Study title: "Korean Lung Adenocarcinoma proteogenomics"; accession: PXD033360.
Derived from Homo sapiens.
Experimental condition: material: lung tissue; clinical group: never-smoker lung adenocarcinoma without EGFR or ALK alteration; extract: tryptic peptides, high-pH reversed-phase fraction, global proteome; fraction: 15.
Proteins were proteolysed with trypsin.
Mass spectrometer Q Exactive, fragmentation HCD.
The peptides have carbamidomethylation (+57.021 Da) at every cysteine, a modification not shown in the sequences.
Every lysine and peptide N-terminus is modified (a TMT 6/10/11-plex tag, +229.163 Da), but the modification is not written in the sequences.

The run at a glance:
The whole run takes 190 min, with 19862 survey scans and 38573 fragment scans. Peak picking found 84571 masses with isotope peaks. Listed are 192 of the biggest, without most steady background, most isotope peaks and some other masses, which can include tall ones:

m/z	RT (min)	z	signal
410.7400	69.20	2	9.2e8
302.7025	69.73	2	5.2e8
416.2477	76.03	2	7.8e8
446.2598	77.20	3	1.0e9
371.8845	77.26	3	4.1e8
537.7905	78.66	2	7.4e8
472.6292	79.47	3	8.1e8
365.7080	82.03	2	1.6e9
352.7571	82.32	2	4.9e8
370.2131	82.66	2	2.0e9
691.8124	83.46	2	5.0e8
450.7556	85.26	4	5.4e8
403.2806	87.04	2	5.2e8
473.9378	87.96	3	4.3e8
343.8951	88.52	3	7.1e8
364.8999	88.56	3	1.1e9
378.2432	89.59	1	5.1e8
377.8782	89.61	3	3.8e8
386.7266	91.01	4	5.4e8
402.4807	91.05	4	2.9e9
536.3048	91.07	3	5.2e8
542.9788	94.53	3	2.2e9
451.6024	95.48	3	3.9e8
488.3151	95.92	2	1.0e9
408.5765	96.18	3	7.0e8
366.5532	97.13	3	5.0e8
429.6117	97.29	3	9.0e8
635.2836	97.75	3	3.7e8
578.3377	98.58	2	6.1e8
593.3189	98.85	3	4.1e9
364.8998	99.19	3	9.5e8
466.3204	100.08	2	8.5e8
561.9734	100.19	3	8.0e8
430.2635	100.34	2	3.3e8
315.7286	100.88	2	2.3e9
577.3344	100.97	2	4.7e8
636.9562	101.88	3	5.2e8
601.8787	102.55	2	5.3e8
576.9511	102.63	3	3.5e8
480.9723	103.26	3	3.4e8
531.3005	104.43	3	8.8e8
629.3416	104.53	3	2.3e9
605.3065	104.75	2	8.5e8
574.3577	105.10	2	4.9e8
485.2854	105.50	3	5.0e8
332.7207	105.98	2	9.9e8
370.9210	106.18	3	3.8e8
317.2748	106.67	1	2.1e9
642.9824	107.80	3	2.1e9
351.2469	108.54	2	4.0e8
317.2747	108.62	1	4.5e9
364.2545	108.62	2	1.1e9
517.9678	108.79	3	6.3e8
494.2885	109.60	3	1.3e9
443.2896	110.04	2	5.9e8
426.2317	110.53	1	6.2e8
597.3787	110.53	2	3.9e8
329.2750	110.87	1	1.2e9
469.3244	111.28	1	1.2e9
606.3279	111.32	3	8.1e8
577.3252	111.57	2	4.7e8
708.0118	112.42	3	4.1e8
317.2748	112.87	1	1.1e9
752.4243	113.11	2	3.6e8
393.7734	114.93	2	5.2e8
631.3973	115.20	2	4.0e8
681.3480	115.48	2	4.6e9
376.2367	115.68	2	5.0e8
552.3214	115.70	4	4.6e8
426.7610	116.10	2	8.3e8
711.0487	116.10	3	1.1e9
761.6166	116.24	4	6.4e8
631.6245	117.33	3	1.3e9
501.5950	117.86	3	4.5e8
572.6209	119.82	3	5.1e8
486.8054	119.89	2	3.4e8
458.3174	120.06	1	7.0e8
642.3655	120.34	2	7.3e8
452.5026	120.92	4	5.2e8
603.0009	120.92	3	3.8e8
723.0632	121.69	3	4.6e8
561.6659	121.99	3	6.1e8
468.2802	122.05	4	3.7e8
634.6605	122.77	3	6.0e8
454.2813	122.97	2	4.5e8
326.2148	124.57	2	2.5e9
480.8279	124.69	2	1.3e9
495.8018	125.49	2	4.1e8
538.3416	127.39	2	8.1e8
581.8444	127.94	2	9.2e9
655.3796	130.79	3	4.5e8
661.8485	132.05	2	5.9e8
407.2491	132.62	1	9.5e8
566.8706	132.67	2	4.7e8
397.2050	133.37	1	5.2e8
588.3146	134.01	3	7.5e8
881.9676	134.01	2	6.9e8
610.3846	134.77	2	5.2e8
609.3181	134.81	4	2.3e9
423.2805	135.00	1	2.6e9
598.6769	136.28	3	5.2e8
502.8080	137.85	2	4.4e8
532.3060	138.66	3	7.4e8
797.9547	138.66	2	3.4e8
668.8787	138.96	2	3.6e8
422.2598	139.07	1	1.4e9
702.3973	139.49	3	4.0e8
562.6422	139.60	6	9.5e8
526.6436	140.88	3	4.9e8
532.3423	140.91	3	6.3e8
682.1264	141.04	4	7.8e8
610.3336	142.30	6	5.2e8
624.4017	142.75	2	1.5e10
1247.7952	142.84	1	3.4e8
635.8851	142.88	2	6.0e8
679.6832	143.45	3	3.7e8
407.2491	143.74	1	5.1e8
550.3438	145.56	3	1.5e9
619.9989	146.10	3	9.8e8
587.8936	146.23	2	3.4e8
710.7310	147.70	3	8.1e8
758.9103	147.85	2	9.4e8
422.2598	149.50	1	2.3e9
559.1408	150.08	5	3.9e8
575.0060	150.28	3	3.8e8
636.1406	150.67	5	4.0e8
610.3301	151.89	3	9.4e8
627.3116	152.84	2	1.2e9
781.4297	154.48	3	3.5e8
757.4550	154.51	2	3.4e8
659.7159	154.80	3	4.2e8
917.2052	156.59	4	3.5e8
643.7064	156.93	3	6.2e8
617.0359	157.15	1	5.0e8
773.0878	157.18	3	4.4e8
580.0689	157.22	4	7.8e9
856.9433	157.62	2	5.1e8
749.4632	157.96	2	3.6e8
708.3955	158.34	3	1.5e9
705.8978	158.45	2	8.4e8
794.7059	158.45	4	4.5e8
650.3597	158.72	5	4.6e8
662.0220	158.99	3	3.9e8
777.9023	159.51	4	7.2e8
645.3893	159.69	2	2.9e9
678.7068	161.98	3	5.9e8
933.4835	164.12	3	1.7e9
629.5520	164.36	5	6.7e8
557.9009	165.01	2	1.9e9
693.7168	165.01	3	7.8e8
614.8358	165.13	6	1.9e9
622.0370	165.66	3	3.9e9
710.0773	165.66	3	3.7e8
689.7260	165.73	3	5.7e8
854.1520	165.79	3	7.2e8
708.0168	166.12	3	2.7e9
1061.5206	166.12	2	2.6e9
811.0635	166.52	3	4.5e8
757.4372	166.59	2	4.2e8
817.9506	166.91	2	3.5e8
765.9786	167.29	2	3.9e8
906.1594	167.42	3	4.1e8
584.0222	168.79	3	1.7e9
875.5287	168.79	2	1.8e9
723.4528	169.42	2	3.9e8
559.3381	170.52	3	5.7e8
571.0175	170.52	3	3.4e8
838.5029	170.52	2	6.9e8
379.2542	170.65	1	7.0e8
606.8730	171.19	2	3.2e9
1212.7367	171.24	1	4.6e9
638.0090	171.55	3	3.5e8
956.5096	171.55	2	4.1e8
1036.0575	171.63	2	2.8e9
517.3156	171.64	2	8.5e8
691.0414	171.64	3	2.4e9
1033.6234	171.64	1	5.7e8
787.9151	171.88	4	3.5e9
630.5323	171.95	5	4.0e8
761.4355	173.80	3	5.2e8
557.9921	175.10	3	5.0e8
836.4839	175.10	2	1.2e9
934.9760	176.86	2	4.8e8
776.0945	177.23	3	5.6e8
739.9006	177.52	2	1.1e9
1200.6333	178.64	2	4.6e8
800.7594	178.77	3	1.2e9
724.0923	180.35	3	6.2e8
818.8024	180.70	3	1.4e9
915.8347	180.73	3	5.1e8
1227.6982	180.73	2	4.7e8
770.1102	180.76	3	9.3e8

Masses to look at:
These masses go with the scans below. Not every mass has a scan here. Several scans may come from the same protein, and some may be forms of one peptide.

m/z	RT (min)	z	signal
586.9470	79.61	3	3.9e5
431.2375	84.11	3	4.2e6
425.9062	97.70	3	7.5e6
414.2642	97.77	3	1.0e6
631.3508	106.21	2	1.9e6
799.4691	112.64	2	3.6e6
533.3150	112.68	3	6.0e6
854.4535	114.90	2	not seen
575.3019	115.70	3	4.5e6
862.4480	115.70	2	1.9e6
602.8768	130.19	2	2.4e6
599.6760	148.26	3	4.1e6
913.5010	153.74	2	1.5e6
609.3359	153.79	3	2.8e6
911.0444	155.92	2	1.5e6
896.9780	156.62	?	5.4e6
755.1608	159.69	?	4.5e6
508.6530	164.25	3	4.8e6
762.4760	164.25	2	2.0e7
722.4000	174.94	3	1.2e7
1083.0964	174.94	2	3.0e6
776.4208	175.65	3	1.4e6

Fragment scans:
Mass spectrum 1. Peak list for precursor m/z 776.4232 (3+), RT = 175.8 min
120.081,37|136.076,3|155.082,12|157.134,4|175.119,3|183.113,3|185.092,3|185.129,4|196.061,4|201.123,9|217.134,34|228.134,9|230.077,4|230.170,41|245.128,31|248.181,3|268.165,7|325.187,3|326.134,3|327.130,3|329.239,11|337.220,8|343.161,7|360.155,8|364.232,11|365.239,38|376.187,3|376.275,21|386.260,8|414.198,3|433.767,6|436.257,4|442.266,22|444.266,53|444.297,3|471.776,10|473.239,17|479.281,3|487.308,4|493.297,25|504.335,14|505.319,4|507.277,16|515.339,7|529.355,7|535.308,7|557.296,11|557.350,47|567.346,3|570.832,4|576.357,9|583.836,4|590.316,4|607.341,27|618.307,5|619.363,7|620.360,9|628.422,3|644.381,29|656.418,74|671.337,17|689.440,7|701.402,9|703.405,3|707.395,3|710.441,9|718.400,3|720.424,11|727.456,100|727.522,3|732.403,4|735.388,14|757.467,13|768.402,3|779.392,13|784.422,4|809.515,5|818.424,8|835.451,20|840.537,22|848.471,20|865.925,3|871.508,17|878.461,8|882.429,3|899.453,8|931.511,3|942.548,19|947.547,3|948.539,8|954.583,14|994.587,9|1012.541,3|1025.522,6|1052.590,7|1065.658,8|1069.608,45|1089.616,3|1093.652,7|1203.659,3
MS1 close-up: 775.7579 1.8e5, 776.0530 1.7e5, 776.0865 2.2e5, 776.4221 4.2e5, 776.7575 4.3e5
Ranking:
1) ITAELNAFNVFVCDQK (99%)
From: Intermembrane lipid transfer protein VPS13C (VPS13C, Q709C8)
Ions assigned: 120.081 (imm(F)), 230.170 (intact tag), 376.275 (y1), 444.297 (b2), 487.308 (y2-NH3), 504.335 (y2), 515.339 (b3), 619.363 (y3), 644.381 (b4), 757.467 (b5), 779.392 (y4), 871.508 (b6), 878.461 (y5), 942.548 (b7), 1025.522 (y6), 1089.616 (b8), 1203.659 (b9)

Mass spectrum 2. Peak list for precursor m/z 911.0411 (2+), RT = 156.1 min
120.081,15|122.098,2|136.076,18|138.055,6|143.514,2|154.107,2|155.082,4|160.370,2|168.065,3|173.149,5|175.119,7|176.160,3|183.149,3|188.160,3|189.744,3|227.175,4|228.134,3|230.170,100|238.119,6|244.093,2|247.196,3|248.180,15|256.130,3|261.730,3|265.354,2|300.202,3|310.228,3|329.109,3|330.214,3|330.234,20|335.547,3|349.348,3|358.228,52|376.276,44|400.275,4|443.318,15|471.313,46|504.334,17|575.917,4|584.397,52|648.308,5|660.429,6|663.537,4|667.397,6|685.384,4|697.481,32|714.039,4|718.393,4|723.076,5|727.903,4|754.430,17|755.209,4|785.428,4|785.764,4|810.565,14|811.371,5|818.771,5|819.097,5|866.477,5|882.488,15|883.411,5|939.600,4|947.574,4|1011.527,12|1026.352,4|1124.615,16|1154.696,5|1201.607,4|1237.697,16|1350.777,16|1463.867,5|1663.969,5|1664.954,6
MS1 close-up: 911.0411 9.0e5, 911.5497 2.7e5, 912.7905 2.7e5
Ranking:
1) QIILLEQSYQK (90%)
From: Intermembrane lipid transfer protein VPS13C (VPS13C, Q709C8)
Ions assigned: 136.076 (imm(Y)), 227.175 (internal II), 230.170 (intact tag), 330.234 (a1), 358.228 (b1), 376.276 (y1), 443.318 (a2), 471.313 (b2), 504.334 (y2), 584.397 (b3), 667.397 (y3), 697.481 (b4), 754.430 (y4), 810.565 (b5), 882.488 (y5), 939.600 (b6), 1011.527 (y6), 1124.615 (y7), 1154.696 (b8), 1237.697 (y8), 1350.777 (y9), 1463.867 (y10)

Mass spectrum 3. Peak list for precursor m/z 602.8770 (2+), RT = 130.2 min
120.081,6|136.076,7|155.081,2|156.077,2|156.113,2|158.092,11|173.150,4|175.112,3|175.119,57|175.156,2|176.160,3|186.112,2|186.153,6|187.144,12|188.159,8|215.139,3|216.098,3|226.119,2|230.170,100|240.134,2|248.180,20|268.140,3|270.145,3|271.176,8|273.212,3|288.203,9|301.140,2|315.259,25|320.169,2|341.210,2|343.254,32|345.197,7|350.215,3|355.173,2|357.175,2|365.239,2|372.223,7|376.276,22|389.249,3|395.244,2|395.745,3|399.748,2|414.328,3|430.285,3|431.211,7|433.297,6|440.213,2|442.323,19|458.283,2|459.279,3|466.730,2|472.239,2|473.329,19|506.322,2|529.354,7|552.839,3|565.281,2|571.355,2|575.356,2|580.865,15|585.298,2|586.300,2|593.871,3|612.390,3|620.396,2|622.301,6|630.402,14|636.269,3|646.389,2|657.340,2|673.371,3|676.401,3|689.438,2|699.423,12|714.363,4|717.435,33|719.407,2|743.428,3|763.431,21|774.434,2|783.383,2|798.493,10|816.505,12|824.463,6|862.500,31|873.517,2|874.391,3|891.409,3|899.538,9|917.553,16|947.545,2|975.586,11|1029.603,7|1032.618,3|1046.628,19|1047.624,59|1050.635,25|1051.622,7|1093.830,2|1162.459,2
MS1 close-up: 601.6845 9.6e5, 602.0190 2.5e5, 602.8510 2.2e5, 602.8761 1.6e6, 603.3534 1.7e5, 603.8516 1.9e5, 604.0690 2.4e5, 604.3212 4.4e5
Ranking:
1) LVSTSVTIR (99%)
From: Intermembrane lipid transfer protein VPS13C (VPS13C, Q709C8)
Ions assigned: 158.092 (y1-NH3), 175.119 (y1), 187.144 (internal TI-CO), 215.139 (internal TI), 230.170 (intact tag), 271.176 (y2-NH3), 288.203 (y2), 315.259 (a1), 343.254 (b1), 372.223 (y3-NH3), 389.249 (y3), 414.328 (a2), 442.323 (b2), 529.354 (b3), 575.356 (y5), 593.871 (parent-H2O(2+)), 612.390 (b4-H2O), 630.402 (b4), 676.401 (y6), 689.438 (a5), 699.423 (b5-H2O), 717.435 (b5), 763.431 (y7), 798.493 (b6-H2O), 816.505 (b6), 862.500 (y8), 899.538 (b7-H2O), 917.553 (b7)

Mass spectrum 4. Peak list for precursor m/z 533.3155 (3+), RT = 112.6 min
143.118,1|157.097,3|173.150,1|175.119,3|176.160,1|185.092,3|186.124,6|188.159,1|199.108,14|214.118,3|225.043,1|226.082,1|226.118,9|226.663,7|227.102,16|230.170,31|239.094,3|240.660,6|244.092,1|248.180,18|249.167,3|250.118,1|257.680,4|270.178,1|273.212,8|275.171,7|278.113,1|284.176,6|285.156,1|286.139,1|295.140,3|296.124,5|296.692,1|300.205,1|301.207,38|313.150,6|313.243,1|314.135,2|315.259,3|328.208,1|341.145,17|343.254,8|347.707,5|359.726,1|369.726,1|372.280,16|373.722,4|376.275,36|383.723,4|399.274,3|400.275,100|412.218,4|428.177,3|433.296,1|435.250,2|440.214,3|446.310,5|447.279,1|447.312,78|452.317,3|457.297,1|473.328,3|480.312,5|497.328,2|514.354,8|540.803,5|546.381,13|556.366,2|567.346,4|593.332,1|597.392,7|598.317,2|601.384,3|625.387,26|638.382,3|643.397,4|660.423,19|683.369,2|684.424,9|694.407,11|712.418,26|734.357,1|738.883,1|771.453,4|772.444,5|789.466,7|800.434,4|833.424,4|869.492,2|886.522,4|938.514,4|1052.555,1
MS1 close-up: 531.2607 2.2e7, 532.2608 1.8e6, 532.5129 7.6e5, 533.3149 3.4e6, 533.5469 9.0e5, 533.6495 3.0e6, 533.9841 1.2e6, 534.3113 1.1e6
Ranking:
1) AVPQSPENVAK (99%)
From: Intermembrane lipid transfer protein VPS13C (VPS13C, Q709C8)
Ions assigned: 157.097 (internal SP-CO), 185.092 (internal SP), 186.124 (internal NV-CO), 199.108 (internal PE-CO), 214.118 (internal NV), 226.082 (internal EN-H2O), 226.118 (internal PQ), 227.102 (internal PE), 230.170 (intact tag), 244.092 (internal EN), 273.212 (a1), 285.156 (internal NVA), 295.140 (internal PQS-H2O), 296.124 (internal SPE-H2O), 301.207 (b1), 313.150 (internal PQS), 314.135 (internal SPE), 341.145 (internal PEN), 372.280 (a2), 376.275 (y1), 400.275 (b2), 412.218 (internal VPQS), 428.177 (internal SPEN), 435.250 (y6-NH3(2+)), 440.214 (internal PENV), 447.312 (y2), 497.328 (b3), 546.381 (y3), 597.392 (a4), 625.387 (b4), 643.397 (y4-NH3), 660.423 (y4), 684.424 (a5), 694.407 (b5-H2O), 712.418 (b5), 771.453 (y5-H2O), 772.444 (y5-NH3), 789.466 (y5), 869.492 (y6-NH3), 886.522 (y6), 938.514 (b7), 1052.555 (b8)

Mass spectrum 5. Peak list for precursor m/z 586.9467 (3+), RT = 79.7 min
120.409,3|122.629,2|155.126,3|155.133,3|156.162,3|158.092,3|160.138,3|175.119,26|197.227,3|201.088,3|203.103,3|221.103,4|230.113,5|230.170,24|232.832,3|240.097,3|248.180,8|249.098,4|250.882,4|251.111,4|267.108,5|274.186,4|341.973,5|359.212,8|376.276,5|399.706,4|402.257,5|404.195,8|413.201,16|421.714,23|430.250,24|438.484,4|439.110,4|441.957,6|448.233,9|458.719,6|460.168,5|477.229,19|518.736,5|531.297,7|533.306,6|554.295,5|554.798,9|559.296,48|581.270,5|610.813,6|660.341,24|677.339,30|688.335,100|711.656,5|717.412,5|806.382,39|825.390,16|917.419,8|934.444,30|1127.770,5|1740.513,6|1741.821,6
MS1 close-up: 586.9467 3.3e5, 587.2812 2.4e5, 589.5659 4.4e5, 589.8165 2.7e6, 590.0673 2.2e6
Ranking:
1) EAEEHQETQCLR (99%)
From: Retinoic acid receptor responder protein 2 (RARRES2, Q99969)
Ions assigned: 158.092 (y1-NH3), 175.119 (y1), 201.088 (internal AE), 230.113 (internal TQ), 230.170 (intact tag), 249.098 (internal EH-H2O), 267.108 (internal EH), 359.212 (b1), 402.257 (a2), 404.195 (b5-H2O(2+)), 413.201 (b5(2+)), 430.250 (b2), 448.233 (y3), 458.719 (y7-H2O(2+)), 477.229 (b6(2+)), 531.297 (a3), 559.296 (b3), 581.270 (parent-NH3(3+)), 660.341 (a4), 677.339 (y5), 688.335 (b4), 806.382 (y6), 825.390 (b5), 917.419 (y7-NH3), 934.444 (y7)

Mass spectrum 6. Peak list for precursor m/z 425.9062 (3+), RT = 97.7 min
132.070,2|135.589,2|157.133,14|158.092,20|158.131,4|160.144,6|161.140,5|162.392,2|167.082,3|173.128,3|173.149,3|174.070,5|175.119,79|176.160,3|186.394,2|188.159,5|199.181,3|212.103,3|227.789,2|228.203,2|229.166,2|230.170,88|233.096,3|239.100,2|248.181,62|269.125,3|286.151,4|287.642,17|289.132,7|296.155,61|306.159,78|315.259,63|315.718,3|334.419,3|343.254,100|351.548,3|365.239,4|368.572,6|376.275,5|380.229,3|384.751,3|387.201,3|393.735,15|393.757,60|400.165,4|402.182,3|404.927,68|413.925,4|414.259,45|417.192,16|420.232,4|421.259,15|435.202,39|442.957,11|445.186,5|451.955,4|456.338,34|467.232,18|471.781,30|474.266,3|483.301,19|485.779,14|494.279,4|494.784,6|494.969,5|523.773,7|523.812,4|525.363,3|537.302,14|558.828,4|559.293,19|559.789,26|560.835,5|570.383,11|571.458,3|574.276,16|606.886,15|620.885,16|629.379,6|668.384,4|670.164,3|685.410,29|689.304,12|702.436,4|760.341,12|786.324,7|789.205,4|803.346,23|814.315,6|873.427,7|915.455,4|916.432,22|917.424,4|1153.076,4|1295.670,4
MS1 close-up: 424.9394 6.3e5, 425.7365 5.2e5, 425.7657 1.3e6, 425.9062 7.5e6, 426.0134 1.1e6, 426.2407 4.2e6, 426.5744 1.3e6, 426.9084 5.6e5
Ranking:
1) IINDREMR (99%)
From: ADP-ribosylation factor 6 (ARF6, P62330)
Ions assigned: 158.092 (y1-NH3), 175.119 (y1), 230.170 (intact tag), 286.151 (internal RE), 287.642 (y4-NH3(2+)), 289.132 (y2-NH3), 296.155 (y4(2+)), 306.159 (y2), 315.259 (a1), 343.254 (b1), 402.182 (y6-NH3(2+)), 417.192 (y3-H2O), 420.232 (parent-NH3(3+)), 421.259 (b5(2+)), 435.202 (y3), 456.338 (b2), 467.232 (y7(2+)), 485.779 (b6(2+)), 570.383 (b3), 574.276 (y4-NH3), 668.384 (b4-NH3), 685.410 (b4), 689.304 (y5-NH3), 803.346 (y6-NH3), 915.455 (y7-H2O), 916.432 (y7-NH3)

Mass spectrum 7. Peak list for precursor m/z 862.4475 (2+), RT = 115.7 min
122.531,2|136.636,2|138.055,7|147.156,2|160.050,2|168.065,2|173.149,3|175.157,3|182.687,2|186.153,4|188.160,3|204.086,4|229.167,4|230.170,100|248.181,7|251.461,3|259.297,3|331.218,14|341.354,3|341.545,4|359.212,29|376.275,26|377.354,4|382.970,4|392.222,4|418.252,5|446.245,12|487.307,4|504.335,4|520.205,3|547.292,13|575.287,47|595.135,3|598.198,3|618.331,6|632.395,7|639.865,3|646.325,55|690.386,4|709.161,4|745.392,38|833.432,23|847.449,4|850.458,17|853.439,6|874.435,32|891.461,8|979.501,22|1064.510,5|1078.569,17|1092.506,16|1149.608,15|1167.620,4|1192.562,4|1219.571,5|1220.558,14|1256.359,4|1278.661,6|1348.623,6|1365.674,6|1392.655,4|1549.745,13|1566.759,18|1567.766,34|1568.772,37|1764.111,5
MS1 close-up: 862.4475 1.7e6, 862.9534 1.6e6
Ranking:
1) ESEAVEW[Dioxidation]QQK (90%)
From: Moesin (MSN, P26038)
Ions assigned: 230.170 (intact tag), 331.218 (a1), 359.212 (b1), 376.275 (y1), 418.252 (a2), 446.245 (b2), 487.307 (y2-NH3), 504.335 (y2), 547.292 (a3), 575.287 (b3), 618.331 (a4), 632.395 (y3), 646.325 (b4), 745.392 (b5), 833.432 (y4-NH3), 850.458 (y4), 853.439 (parent-H2O(2+)), 874.435 (b6), 979.501 (y5), 1064.510 (a7), 1078.569 (y6), 1092.506 (b7), 1149.608 (y7), 1192.562 (a8), 1220.558 (b8), 1278.661 (y8), 1348.623 (b9), 1365.674 (y9)

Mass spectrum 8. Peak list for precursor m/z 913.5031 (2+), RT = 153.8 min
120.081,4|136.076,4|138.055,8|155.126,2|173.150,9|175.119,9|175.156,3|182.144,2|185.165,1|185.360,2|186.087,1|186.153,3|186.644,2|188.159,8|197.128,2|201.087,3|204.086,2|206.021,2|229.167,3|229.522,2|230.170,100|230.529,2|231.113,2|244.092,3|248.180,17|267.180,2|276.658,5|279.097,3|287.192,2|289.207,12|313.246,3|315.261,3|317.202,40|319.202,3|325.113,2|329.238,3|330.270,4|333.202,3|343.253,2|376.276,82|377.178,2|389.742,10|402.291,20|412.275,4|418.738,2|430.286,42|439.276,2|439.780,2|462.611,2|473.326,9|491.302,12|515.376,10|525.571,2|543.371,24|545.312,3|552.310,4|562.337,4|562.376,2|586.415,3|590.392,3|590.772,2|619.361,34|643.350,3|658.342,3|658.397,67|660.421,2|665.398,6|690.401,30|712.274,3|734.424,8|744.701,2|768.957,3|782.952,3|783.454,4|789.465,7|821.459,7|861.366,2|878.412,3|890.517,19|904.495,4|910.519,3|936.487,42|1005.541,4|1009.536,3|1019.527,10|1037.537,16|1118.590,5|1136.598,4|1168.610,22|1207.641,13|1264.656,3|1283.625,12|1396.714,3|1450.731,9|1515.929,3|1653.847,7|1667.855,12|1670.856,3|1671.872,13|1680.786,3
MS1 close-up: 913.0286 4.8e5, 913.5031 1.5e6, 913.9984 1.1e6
Ranking:
1) SLLDYDTVAGADK (99%)
From: Splicing factor 3B subunit 3 (SF3B3, Q15393)
Ions assigned: 136.076 (imm(Y)), 230.170 (intact tag), 244.092 (internal GAD), 279.097 (internal DY), 289.207 (a1), 317.202 (b1), 376.276 (y1), 402.291 (a2), 412.275 (b2-H2O), 430.286 (b2), 491.302 (y2), 515.376 (a3), 543.371 (b3), 545.312 (y3-NH3), 562.337 (y3), 619.361 (y4), 658.397 (b4), 690.401 (y5), 789.465 (y6), 821.459 (b5), 890.517 (y7), 904.495 (parent-H2O(2+)), 936.487 (b6), 1005.541 (y8), 1009.536 (a7), 1019.527 (b7-H2O), 1037.537 (b7), 1118.590 (b8-H2O), 1136.598 (b8), 1168.610 (y9), 1207.641 (b9), 1264.656 (b10), 1283.625 (y10), 1396.714 (y11), 1450.731 (b12)

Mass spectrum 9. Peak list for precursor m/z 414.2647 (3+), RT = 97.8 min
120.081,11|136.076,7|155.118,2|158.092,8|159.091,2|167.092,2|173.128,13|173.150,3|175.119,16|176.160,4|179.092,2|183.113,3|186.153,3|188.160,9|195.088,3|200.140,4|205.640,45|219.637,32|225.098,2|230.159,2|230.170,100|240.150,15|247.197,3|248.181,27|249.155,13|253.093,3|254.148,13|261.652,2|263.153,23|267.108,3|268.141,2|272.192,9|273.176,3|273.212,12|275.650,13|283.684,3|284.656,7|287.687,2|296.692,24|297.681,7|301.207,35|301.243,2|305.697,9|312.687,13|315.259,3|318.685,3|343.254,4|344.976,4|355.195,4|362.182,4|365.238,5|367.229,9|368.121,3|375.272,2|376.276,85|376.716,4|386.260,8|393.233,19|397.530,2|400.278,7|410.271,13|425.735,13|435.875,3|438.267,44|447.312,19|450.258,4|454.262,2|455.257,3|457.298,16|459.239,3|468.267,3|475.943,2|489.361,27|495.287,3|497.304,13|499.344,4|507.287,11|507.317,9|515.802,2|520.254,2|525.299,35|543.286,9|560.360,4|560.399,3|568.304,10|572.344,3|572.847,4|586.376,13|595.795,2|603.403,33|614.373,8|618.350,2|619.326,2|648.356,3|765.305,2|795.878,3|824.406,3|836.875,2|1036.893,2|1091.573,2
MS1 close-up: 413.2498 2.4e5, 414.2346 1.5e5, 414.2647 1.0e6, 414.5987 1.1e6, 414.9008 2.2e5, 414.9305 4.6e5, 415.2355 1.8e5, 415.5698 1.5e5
Ranking:
1) AHSINLK (95%)
From: Guanine nucleotide exchange factor VAV3 (VAV3, Q9UKW4)
Ions assigned: 219.637 (b2(2+)), 230.170 (intact tag), 254.148 (b3-H2O(2+)), 263.153 (b3(2+)), 273.212 (a1), 301.207 (b1), 376.276 (y1), 376.716 (b5(2+)), 410.271 (a2), 438.267 (b2), 489.361 (y2), 497.304 (a3), 507.287 (b3-H2O), 525.299 (b3), 586.376 (y3-NH3), 603.403 (y3)

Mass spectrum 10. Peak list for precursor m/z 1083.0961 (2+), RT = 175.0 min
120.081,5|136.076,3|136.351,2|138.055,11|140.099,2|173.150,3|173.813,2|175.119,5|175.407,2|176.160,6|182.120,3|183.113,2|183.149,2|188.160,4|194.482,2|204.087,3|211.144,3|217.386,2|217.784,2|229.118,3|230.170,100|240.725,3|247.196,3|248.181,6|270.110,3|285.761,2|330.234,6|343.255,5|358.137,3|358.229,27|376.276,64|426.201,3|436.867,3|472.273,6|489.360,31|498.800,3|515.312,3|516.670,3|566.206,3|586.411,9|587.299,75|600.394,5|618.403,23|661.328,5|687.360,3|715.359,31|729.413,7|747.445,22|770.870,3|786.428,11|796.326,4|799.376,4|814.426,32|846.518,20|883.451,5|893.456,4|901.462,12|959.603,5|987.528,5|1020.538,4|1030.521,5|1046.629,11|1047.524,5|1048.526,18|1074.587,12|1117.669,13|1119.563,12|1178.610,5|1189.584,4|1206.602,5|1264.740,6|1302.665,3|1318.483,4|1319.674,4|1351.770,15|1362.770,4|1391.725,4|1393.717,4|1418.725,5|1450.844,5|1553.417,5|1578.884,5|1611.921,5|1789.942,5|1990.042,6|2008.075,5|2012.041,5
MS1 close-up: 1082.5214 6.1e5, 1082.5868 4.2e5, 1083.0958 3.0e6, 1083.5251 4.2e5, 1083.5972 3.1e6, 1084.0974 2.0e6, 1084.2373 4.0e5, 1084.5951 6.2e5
Ranking:
1) QNDQVSFASLVEELK (99%)
From: Kinectin (KTN1, Q86UP2)
Ions assigned: 120.081 (imm(F)), 229.118 (internal VE), 230.170 (intact tag), 330.234 (a1), 358.137 (internal NDQ), 358.229 (b1), 376.276 (y1), 472.273 (b2), 489.360 (y2), 515.312 (y7-NH3(2+)), 587.299 (b3), 600.394 (y3-H2O), 618.403 (y3), 687.360 (a4), 715.359 (b4), 747.445 (y4), 786.428 (a5), 814.426 (b5), 846.518 (y5), 883.451 (b6-H2O), 901.462 (b6), 959.603 (y6), 1020.538 (a7), 1030.521 (b7-H2O), 1046.629 (y7), 1048.526 (b7), 1074.587 (parent-NH3(2+)), 1117.669 (y8), 1119.563 (b8), 1178.610 (a9), 1206.602 (b9), 1264.740 (y9), 1302.665 (b10-NH3), 1319.674 (b10), 1351.770 (y10), 1450.844 (y11), 1578.884 (y12)

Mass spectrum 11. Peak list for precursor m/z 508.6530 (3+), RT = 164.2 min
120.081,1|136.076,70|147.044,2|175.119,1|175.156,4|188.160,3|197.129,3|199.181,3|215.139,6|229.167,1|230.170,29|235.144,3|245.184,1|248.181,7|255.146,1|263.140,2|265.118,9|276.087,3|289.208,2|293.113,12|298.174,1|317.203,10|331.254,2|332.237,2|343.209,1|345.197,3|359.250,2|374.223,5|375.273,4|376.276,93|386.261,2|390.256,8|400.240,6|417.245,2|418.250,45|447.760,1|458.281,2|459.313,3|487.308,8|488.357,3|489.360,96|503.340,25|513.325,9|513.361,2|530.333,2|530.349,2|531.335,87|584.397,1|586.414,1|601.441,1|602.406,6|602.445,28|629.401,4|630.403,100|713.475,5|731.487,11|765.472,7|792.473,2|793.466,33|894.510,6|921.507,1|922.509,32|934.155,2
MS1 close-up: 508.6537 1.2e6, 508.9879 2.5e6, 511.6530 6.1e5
Ranking:
1) STIVYEILK (99%)
From: Anoctamin-1 (ANO1, Q5XXA6)
Ions assigned: 136.076 (imm(Y)), 197.129 (internal TI-H2O), 215.139 (internal TI), 230.170 (intact tag), 235.144 (internal VY-CO), 245.184 (y2(2+)), 263.140 (internal VY), 265.118 (internal YE-CO), 289.208 (a1), 293.113 (internal YE), 317.203 (b1), 359.250 (y1-NH3), 376.276 (y1), 390.256 (a2), 400.240 (b2-H2O), 418.250 (b2), 489.360 (y2), 503.340 (a3), 513.325 (b3-H2O), 531.335 (b3), 602.406 (a4), 602.445 (y3), 630.403 (b4), 713.475 (y4-H2O), 731.487 (y4), 765.472 (a5), 793.466 (b5), 894.510 (a6), 922.509 (b6)

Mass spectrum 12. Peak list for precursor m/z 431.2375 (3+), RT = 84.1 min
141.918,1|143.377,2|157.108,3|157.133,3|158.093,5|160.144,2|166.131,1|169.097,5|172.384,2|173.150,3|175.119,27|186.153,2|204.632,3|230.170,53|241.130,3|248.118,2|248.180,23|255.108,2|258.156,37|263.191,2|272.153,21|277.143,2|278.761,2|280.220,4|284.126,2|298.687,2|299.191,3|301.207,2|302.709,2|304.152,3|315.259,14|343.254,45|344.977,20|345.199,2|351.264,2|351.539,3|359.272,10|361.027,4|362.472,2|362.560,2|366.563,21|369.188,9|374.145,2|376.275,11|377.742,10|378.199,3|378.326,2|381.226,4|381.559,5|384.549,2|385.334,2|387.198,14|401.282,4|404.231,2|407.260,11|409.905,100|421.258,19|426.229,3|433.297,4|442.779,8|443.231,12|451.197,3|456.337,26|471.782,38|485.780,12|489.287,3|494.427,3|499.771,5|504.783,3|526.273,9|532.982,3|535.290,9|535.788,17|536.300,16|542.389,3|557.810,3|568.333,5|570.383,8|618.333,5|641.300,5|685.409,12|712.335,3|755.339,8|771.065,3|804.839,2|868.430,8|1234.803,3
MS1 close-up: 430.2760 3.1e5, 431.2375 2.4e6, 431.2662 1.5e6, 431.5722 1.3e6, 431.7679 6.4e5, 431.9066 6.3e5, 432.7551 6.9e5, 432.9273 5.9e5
Against scan 6, this peptide measures about 15.99 Da heavier. Recurring here: that scan's b1, b2, b3, b4, b5(2+), b6(2+) and y1. Moved by the same mass, divided by the ion's charge: that scan's y3 to 451.197, y4(2+) to 304.152.
Ranking:
1) IINDREM[Oxidation]R (99%)
From: ADP-ribosylation factor 6 (ARF6, P62330)
Ions assigned: 157.108 (y1-H2O), 158.093 (y1-NH3), 175.119 (y1), 230.170 (intact tag), 258.156 (y2-CH4SO), 272.153 (y4-CH4SO(2+)), 304.152 (y4(2+)), 315.259 (a1), 343.254 (b1), 387.198 (y3-CH4SO), 409.905 (parent-CH4SO(3+)), 421.258 (b5(2+)), 451.197 (y3), 456.337 (b2), 485.780 (b6(2+)), 542.389 (a3), 570.383 (b3), 685.409 (b4)

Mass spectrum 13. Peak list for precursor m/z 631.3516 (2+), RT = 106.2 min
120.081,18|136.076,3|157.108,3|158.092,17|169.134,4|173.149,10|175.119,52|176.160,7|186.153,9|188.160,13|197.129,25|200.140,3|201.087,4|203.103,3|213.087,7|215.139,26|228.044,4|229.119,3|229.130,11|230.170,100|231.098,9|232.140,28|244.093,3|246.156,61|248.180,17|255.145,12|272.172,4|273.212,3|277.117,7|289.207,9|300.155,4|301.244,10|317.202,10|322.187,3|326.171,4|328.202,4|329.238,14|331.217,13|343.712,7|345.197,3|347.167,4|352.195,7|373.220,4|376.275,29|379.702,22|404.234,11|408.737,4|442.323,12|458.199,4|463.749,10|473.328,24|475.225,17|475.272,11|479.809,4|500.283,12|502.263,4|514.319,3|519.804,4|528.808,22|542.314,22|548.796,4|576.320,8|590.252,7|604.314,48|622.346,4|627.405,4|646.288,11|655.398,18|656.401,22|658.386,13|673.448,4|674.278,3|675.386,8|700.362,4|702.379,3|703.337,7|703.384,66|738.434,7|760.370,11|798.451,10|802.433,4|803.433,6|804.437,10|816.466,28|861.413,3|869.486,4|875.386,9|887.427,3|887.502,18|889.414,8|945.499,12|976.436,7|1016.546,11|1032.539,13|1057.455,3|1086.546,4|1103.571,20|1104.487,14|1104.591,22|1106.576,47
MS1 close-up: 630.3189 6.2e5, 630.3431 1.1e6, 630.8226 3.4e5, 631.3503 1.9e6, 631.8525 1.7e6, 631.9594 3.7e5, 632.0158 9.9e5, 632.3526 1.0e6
Ranking:
1) SSAEVIAQ[Deamidated]AR (99%)
From: Dihydropyrimidinase-related protein 2 (DPYSL2, Q16555)
Ions assigned: 157.108 (y1-H2O), 158.092 (y1-NH3), 175.119 (y1), 229.130 (y2-NH3), 230.170 (intact tag), 246.156 (y2), 289.207 (a1), 300.155 (internal AEV), 317.202 (b1), 404.234 (b2), 475.272 (b3), 576.320 (a4), 604.314 (b4), 622.346 (parent-H2O(2+)), 658.386 (y6), 675.386 (a5), 703.384 (b5), 798.451 (b6-H2O), 816.466 (b6), 869.486 (b7-H2O), 887.502 (b7), 945.499 (y9), 1016.546 (b8)

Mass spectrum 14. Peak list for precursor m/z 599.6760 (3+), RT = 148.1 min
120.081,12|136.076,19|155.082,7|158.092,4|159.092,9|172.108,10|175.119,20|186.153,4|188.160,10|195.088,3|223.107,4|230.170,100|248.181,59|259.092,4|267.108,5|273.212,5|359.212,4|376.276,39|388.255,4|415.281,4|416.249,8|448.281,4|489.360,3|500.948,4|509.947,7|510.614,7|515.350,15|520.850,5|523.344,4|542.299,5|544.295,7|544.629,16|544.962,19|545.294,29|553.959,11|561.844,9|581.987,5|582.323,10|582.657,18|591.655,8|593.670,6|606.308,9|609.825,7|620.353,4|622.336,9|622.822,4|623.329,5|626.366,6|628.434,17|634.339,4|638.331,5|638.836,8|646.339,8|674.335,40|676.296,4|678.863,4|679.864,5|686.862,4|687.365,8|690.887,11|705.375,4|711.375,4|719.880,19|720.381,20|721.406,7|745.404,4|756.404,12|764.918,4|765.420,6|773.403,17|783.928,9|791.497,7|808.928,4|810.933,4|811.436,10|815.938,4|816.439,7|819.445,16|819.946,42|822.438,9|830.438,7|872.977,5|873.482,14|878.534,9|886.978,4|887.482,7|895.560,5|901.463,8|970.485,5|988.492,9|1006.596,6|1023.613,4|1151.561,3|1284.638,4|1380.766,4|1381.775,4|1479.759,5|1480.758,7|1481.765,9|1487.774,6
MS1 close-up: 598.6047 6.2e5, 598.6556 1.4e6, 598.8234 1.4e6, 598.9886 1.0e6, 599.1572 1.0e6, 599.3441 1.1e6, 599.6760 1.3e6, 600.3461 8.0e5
Ranking:
1) WEEVQSYIRK with an M+1 precursor (99%)
From: Kinectin (KTN1, Q86UP2)
Ions assigned: 136.076 (imm(Y)), 159.092 (imm(W)), 230.170 (intact tag), 376.276 (y1), 388.255 (a1), 416.249 (b1), 448.281 (y5(2+)), 515.350 (y2-NH3), 545.294 (b2), 561.844 (y7(2+)), 593.670 (parent-NH3(3+)), 626.366 (y8(2+)), 628.434 (y3-NH3), 646.339 (a3), 674.335 (b3), 690.887 (y9(2+)), 745.404 (a4), 773.403 (b4), 791.497 (y4-NH3), 878.534 (y5-NH3), 895.560 (y5), 901.463 (b5), 970.485 (b6-H2O), 988.492 (b6), 1006.596 (y6-NH3), 1023.613 (y6), 1151.561 (b7), 1380.766 (y9), 1381.775 (y9 13C)

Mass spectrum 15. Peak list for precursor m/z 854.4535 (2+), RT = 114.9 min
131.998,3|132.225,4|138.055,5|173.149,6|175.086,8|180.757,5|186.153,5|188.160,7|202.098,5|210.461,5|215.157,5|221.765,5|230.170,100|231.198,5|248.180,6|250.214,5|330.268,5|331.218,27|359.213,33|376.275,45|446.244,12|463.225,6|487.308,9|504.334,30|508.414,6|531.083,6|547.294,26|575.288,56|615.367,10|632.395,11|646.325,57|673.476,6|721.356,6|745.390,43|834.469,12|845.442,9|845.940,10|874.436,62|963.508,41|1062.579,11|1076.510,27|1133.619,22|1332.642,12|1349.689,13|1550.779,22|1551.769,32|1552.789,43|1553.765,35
Against scan 7, the neutral mass is about 15.99 Da lighter. The peaks in common include scan 7's b2, b3, b4, b5, b6, y1, y2 and y3. Moved by the same mass: scan 7's b7 to 1076.510, y4 to 834.469, y5 to 963.508, y6 to 1062.579, y7 to 1133.619.
Ranking:
1) ESEAVEW[Oxidation]QQK (90%)
From: Moesin (MSN, P26038)
Ions assigned: 230.170 (intact tag), 331.218 (a1), 359.213 (b1), 376.275 (y1), 446.244 (b2), 487.308 (y2-NH3), 504.334 (y2), 547.294 (a3), 575.288 (b3), 615.367 (y3-NH3), 632.395 (y3), 646.325 (b4), 745.390 (b5), 834.469 (y4), 845.442 (parent-H2O(2+)), 845.940 (parent-NH3(2+)), 874.436 (b6), 963.508 (y5), 1062.579 (y6), 1076.510 (b7), 1133.619 (y7), 1349.689 (y9)

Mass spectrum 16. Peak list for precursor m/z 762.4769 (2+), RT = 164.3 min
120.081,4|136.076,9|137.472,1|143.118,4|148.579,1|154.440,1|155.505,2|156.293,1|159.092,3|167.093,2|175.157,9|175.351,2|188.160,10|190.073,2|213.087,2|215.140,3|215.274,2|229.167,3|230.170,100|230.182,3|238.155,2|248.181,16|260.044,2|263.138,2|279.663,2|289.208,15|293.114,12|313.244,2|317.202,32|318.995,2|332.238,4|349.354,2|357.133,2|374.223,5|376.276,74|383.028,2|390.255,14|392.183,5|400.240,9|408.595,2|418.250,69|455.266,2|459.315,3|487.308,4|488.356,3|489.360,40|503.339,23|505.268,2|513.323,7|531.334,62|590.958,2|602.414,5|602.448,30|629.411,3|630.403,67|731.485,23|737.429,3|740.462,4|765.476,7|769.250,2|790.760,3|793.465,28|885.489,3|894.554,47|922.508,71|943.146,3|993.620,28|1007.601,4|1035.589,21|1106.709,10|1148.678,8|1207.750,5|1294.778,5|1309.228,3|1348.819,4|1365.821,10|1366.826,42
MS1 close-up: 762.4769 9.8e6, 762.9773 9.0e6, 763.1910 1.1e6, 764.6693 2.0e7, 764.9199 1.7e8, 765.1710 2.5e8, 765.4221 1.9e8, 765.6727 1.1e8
Same neutral mass as scan 11, in a different charge state and at about the same time. Shared peaks include that scan's b3, b4, b5, b6, y1, y2, y3 and y4.
Ranking:
1) STIVYEILK (99%)
From: Anoctamin-1 (ANO1, Q5XXA6)
Ions assigned: 136.076 (imm(Y)), 215.140 (internal TI), 230.170 (intact tag), 263.138 (internal VY), 289.208 (a1), 293.114 (internal YE), 317.202 (b1), 376.276 (y1), 390.255 (a2), 392.183 (internal VYE), 400.240 (b2-H2O), 418.250 (b2), 489.360 (y2), 503.339 (a3), 505.268 (internal IVYE), 513.323 (b3-H2O), 531.334 (b3), 602.448 (y3), 630.403 (b4), 731.485 (y4), 765.476 (a5), 793.465 (b5), 894.554 (y5), 922.508 (b6), 993.620 (y6), 1007.601 (a7), 1035.589 (b7), 1106.709 (y7), 1148.678 (b8), 1207.750 (y8)

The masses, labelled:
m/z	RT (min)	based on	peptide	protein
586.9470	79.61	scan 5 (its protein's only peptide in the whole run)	EAEEHQETQCLR	RARRES2 (rests on one peptide)
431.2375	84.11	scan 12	IINDREM[Oxidation]R	ARF6
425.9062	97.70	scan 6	IINDREMR	ARF6
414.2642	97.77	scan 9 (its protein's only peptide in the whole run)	AHSINLK	VAV3 (rests on one peptide)
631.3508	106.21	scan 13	SSAEVIAQ[Deamidated]AR	DPYSL2
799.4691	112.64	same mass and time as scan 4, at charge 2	AVPQSPENVAK	VPS13C
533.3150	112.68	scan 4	AVPQSPENVAK	VPS13C
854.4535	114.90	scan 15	ESEAVEW[Oxidation]QQK	MSN
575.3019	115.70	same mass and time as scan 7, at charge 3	ESEAVEW[Dioxidation]QQK	MSN
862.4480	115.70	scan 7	ESEAVEW[Dioxidation]QQK	MSN
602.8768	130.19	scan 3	LVSTSVTIR	VPS13C
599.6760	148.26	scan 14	WEEVQSYIRK with an M+1 precursor	KTN1
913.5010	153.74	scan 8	SLLDYDTVAGADK	SF3B3
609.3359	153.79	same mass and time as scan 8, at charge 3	SLLDYDTVAGADK	SF3B3
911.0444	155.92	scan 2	QIILLEQSYQK	VPS13C
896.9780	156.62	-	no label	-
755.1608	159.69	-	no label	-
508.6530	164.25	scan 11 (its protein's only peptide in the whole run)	STIVYEILK	ANO1 (rests on one peptide)
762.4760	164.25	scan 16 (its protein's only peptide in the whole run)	STIVYEILK	ANO1 (rests on one peptide)
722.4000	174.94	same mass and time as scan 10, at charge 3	QNDQVSFASLVEELK	KTN1
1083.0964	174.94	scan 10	QNDQVSFASLVEELK	KTN1
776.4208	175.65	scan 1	ITAELNAFNVFVCDQK	VPS13C

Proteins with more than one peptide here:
- Scans 1, 2, 3 and 4: 4 peptides of Intermembrane lipid transfer protein VPS13C (VPS13C, Q709C8). These scans cover residues 536-544, 1601-1616, 2067-2077 and 3134-3144 of its 3753 residues.
- Scans 10 and 14: 2 peptides of Kinectin (KTN1, Q86UP2). These scans cover residues 497-506 and 786-800 of its 1357 residues.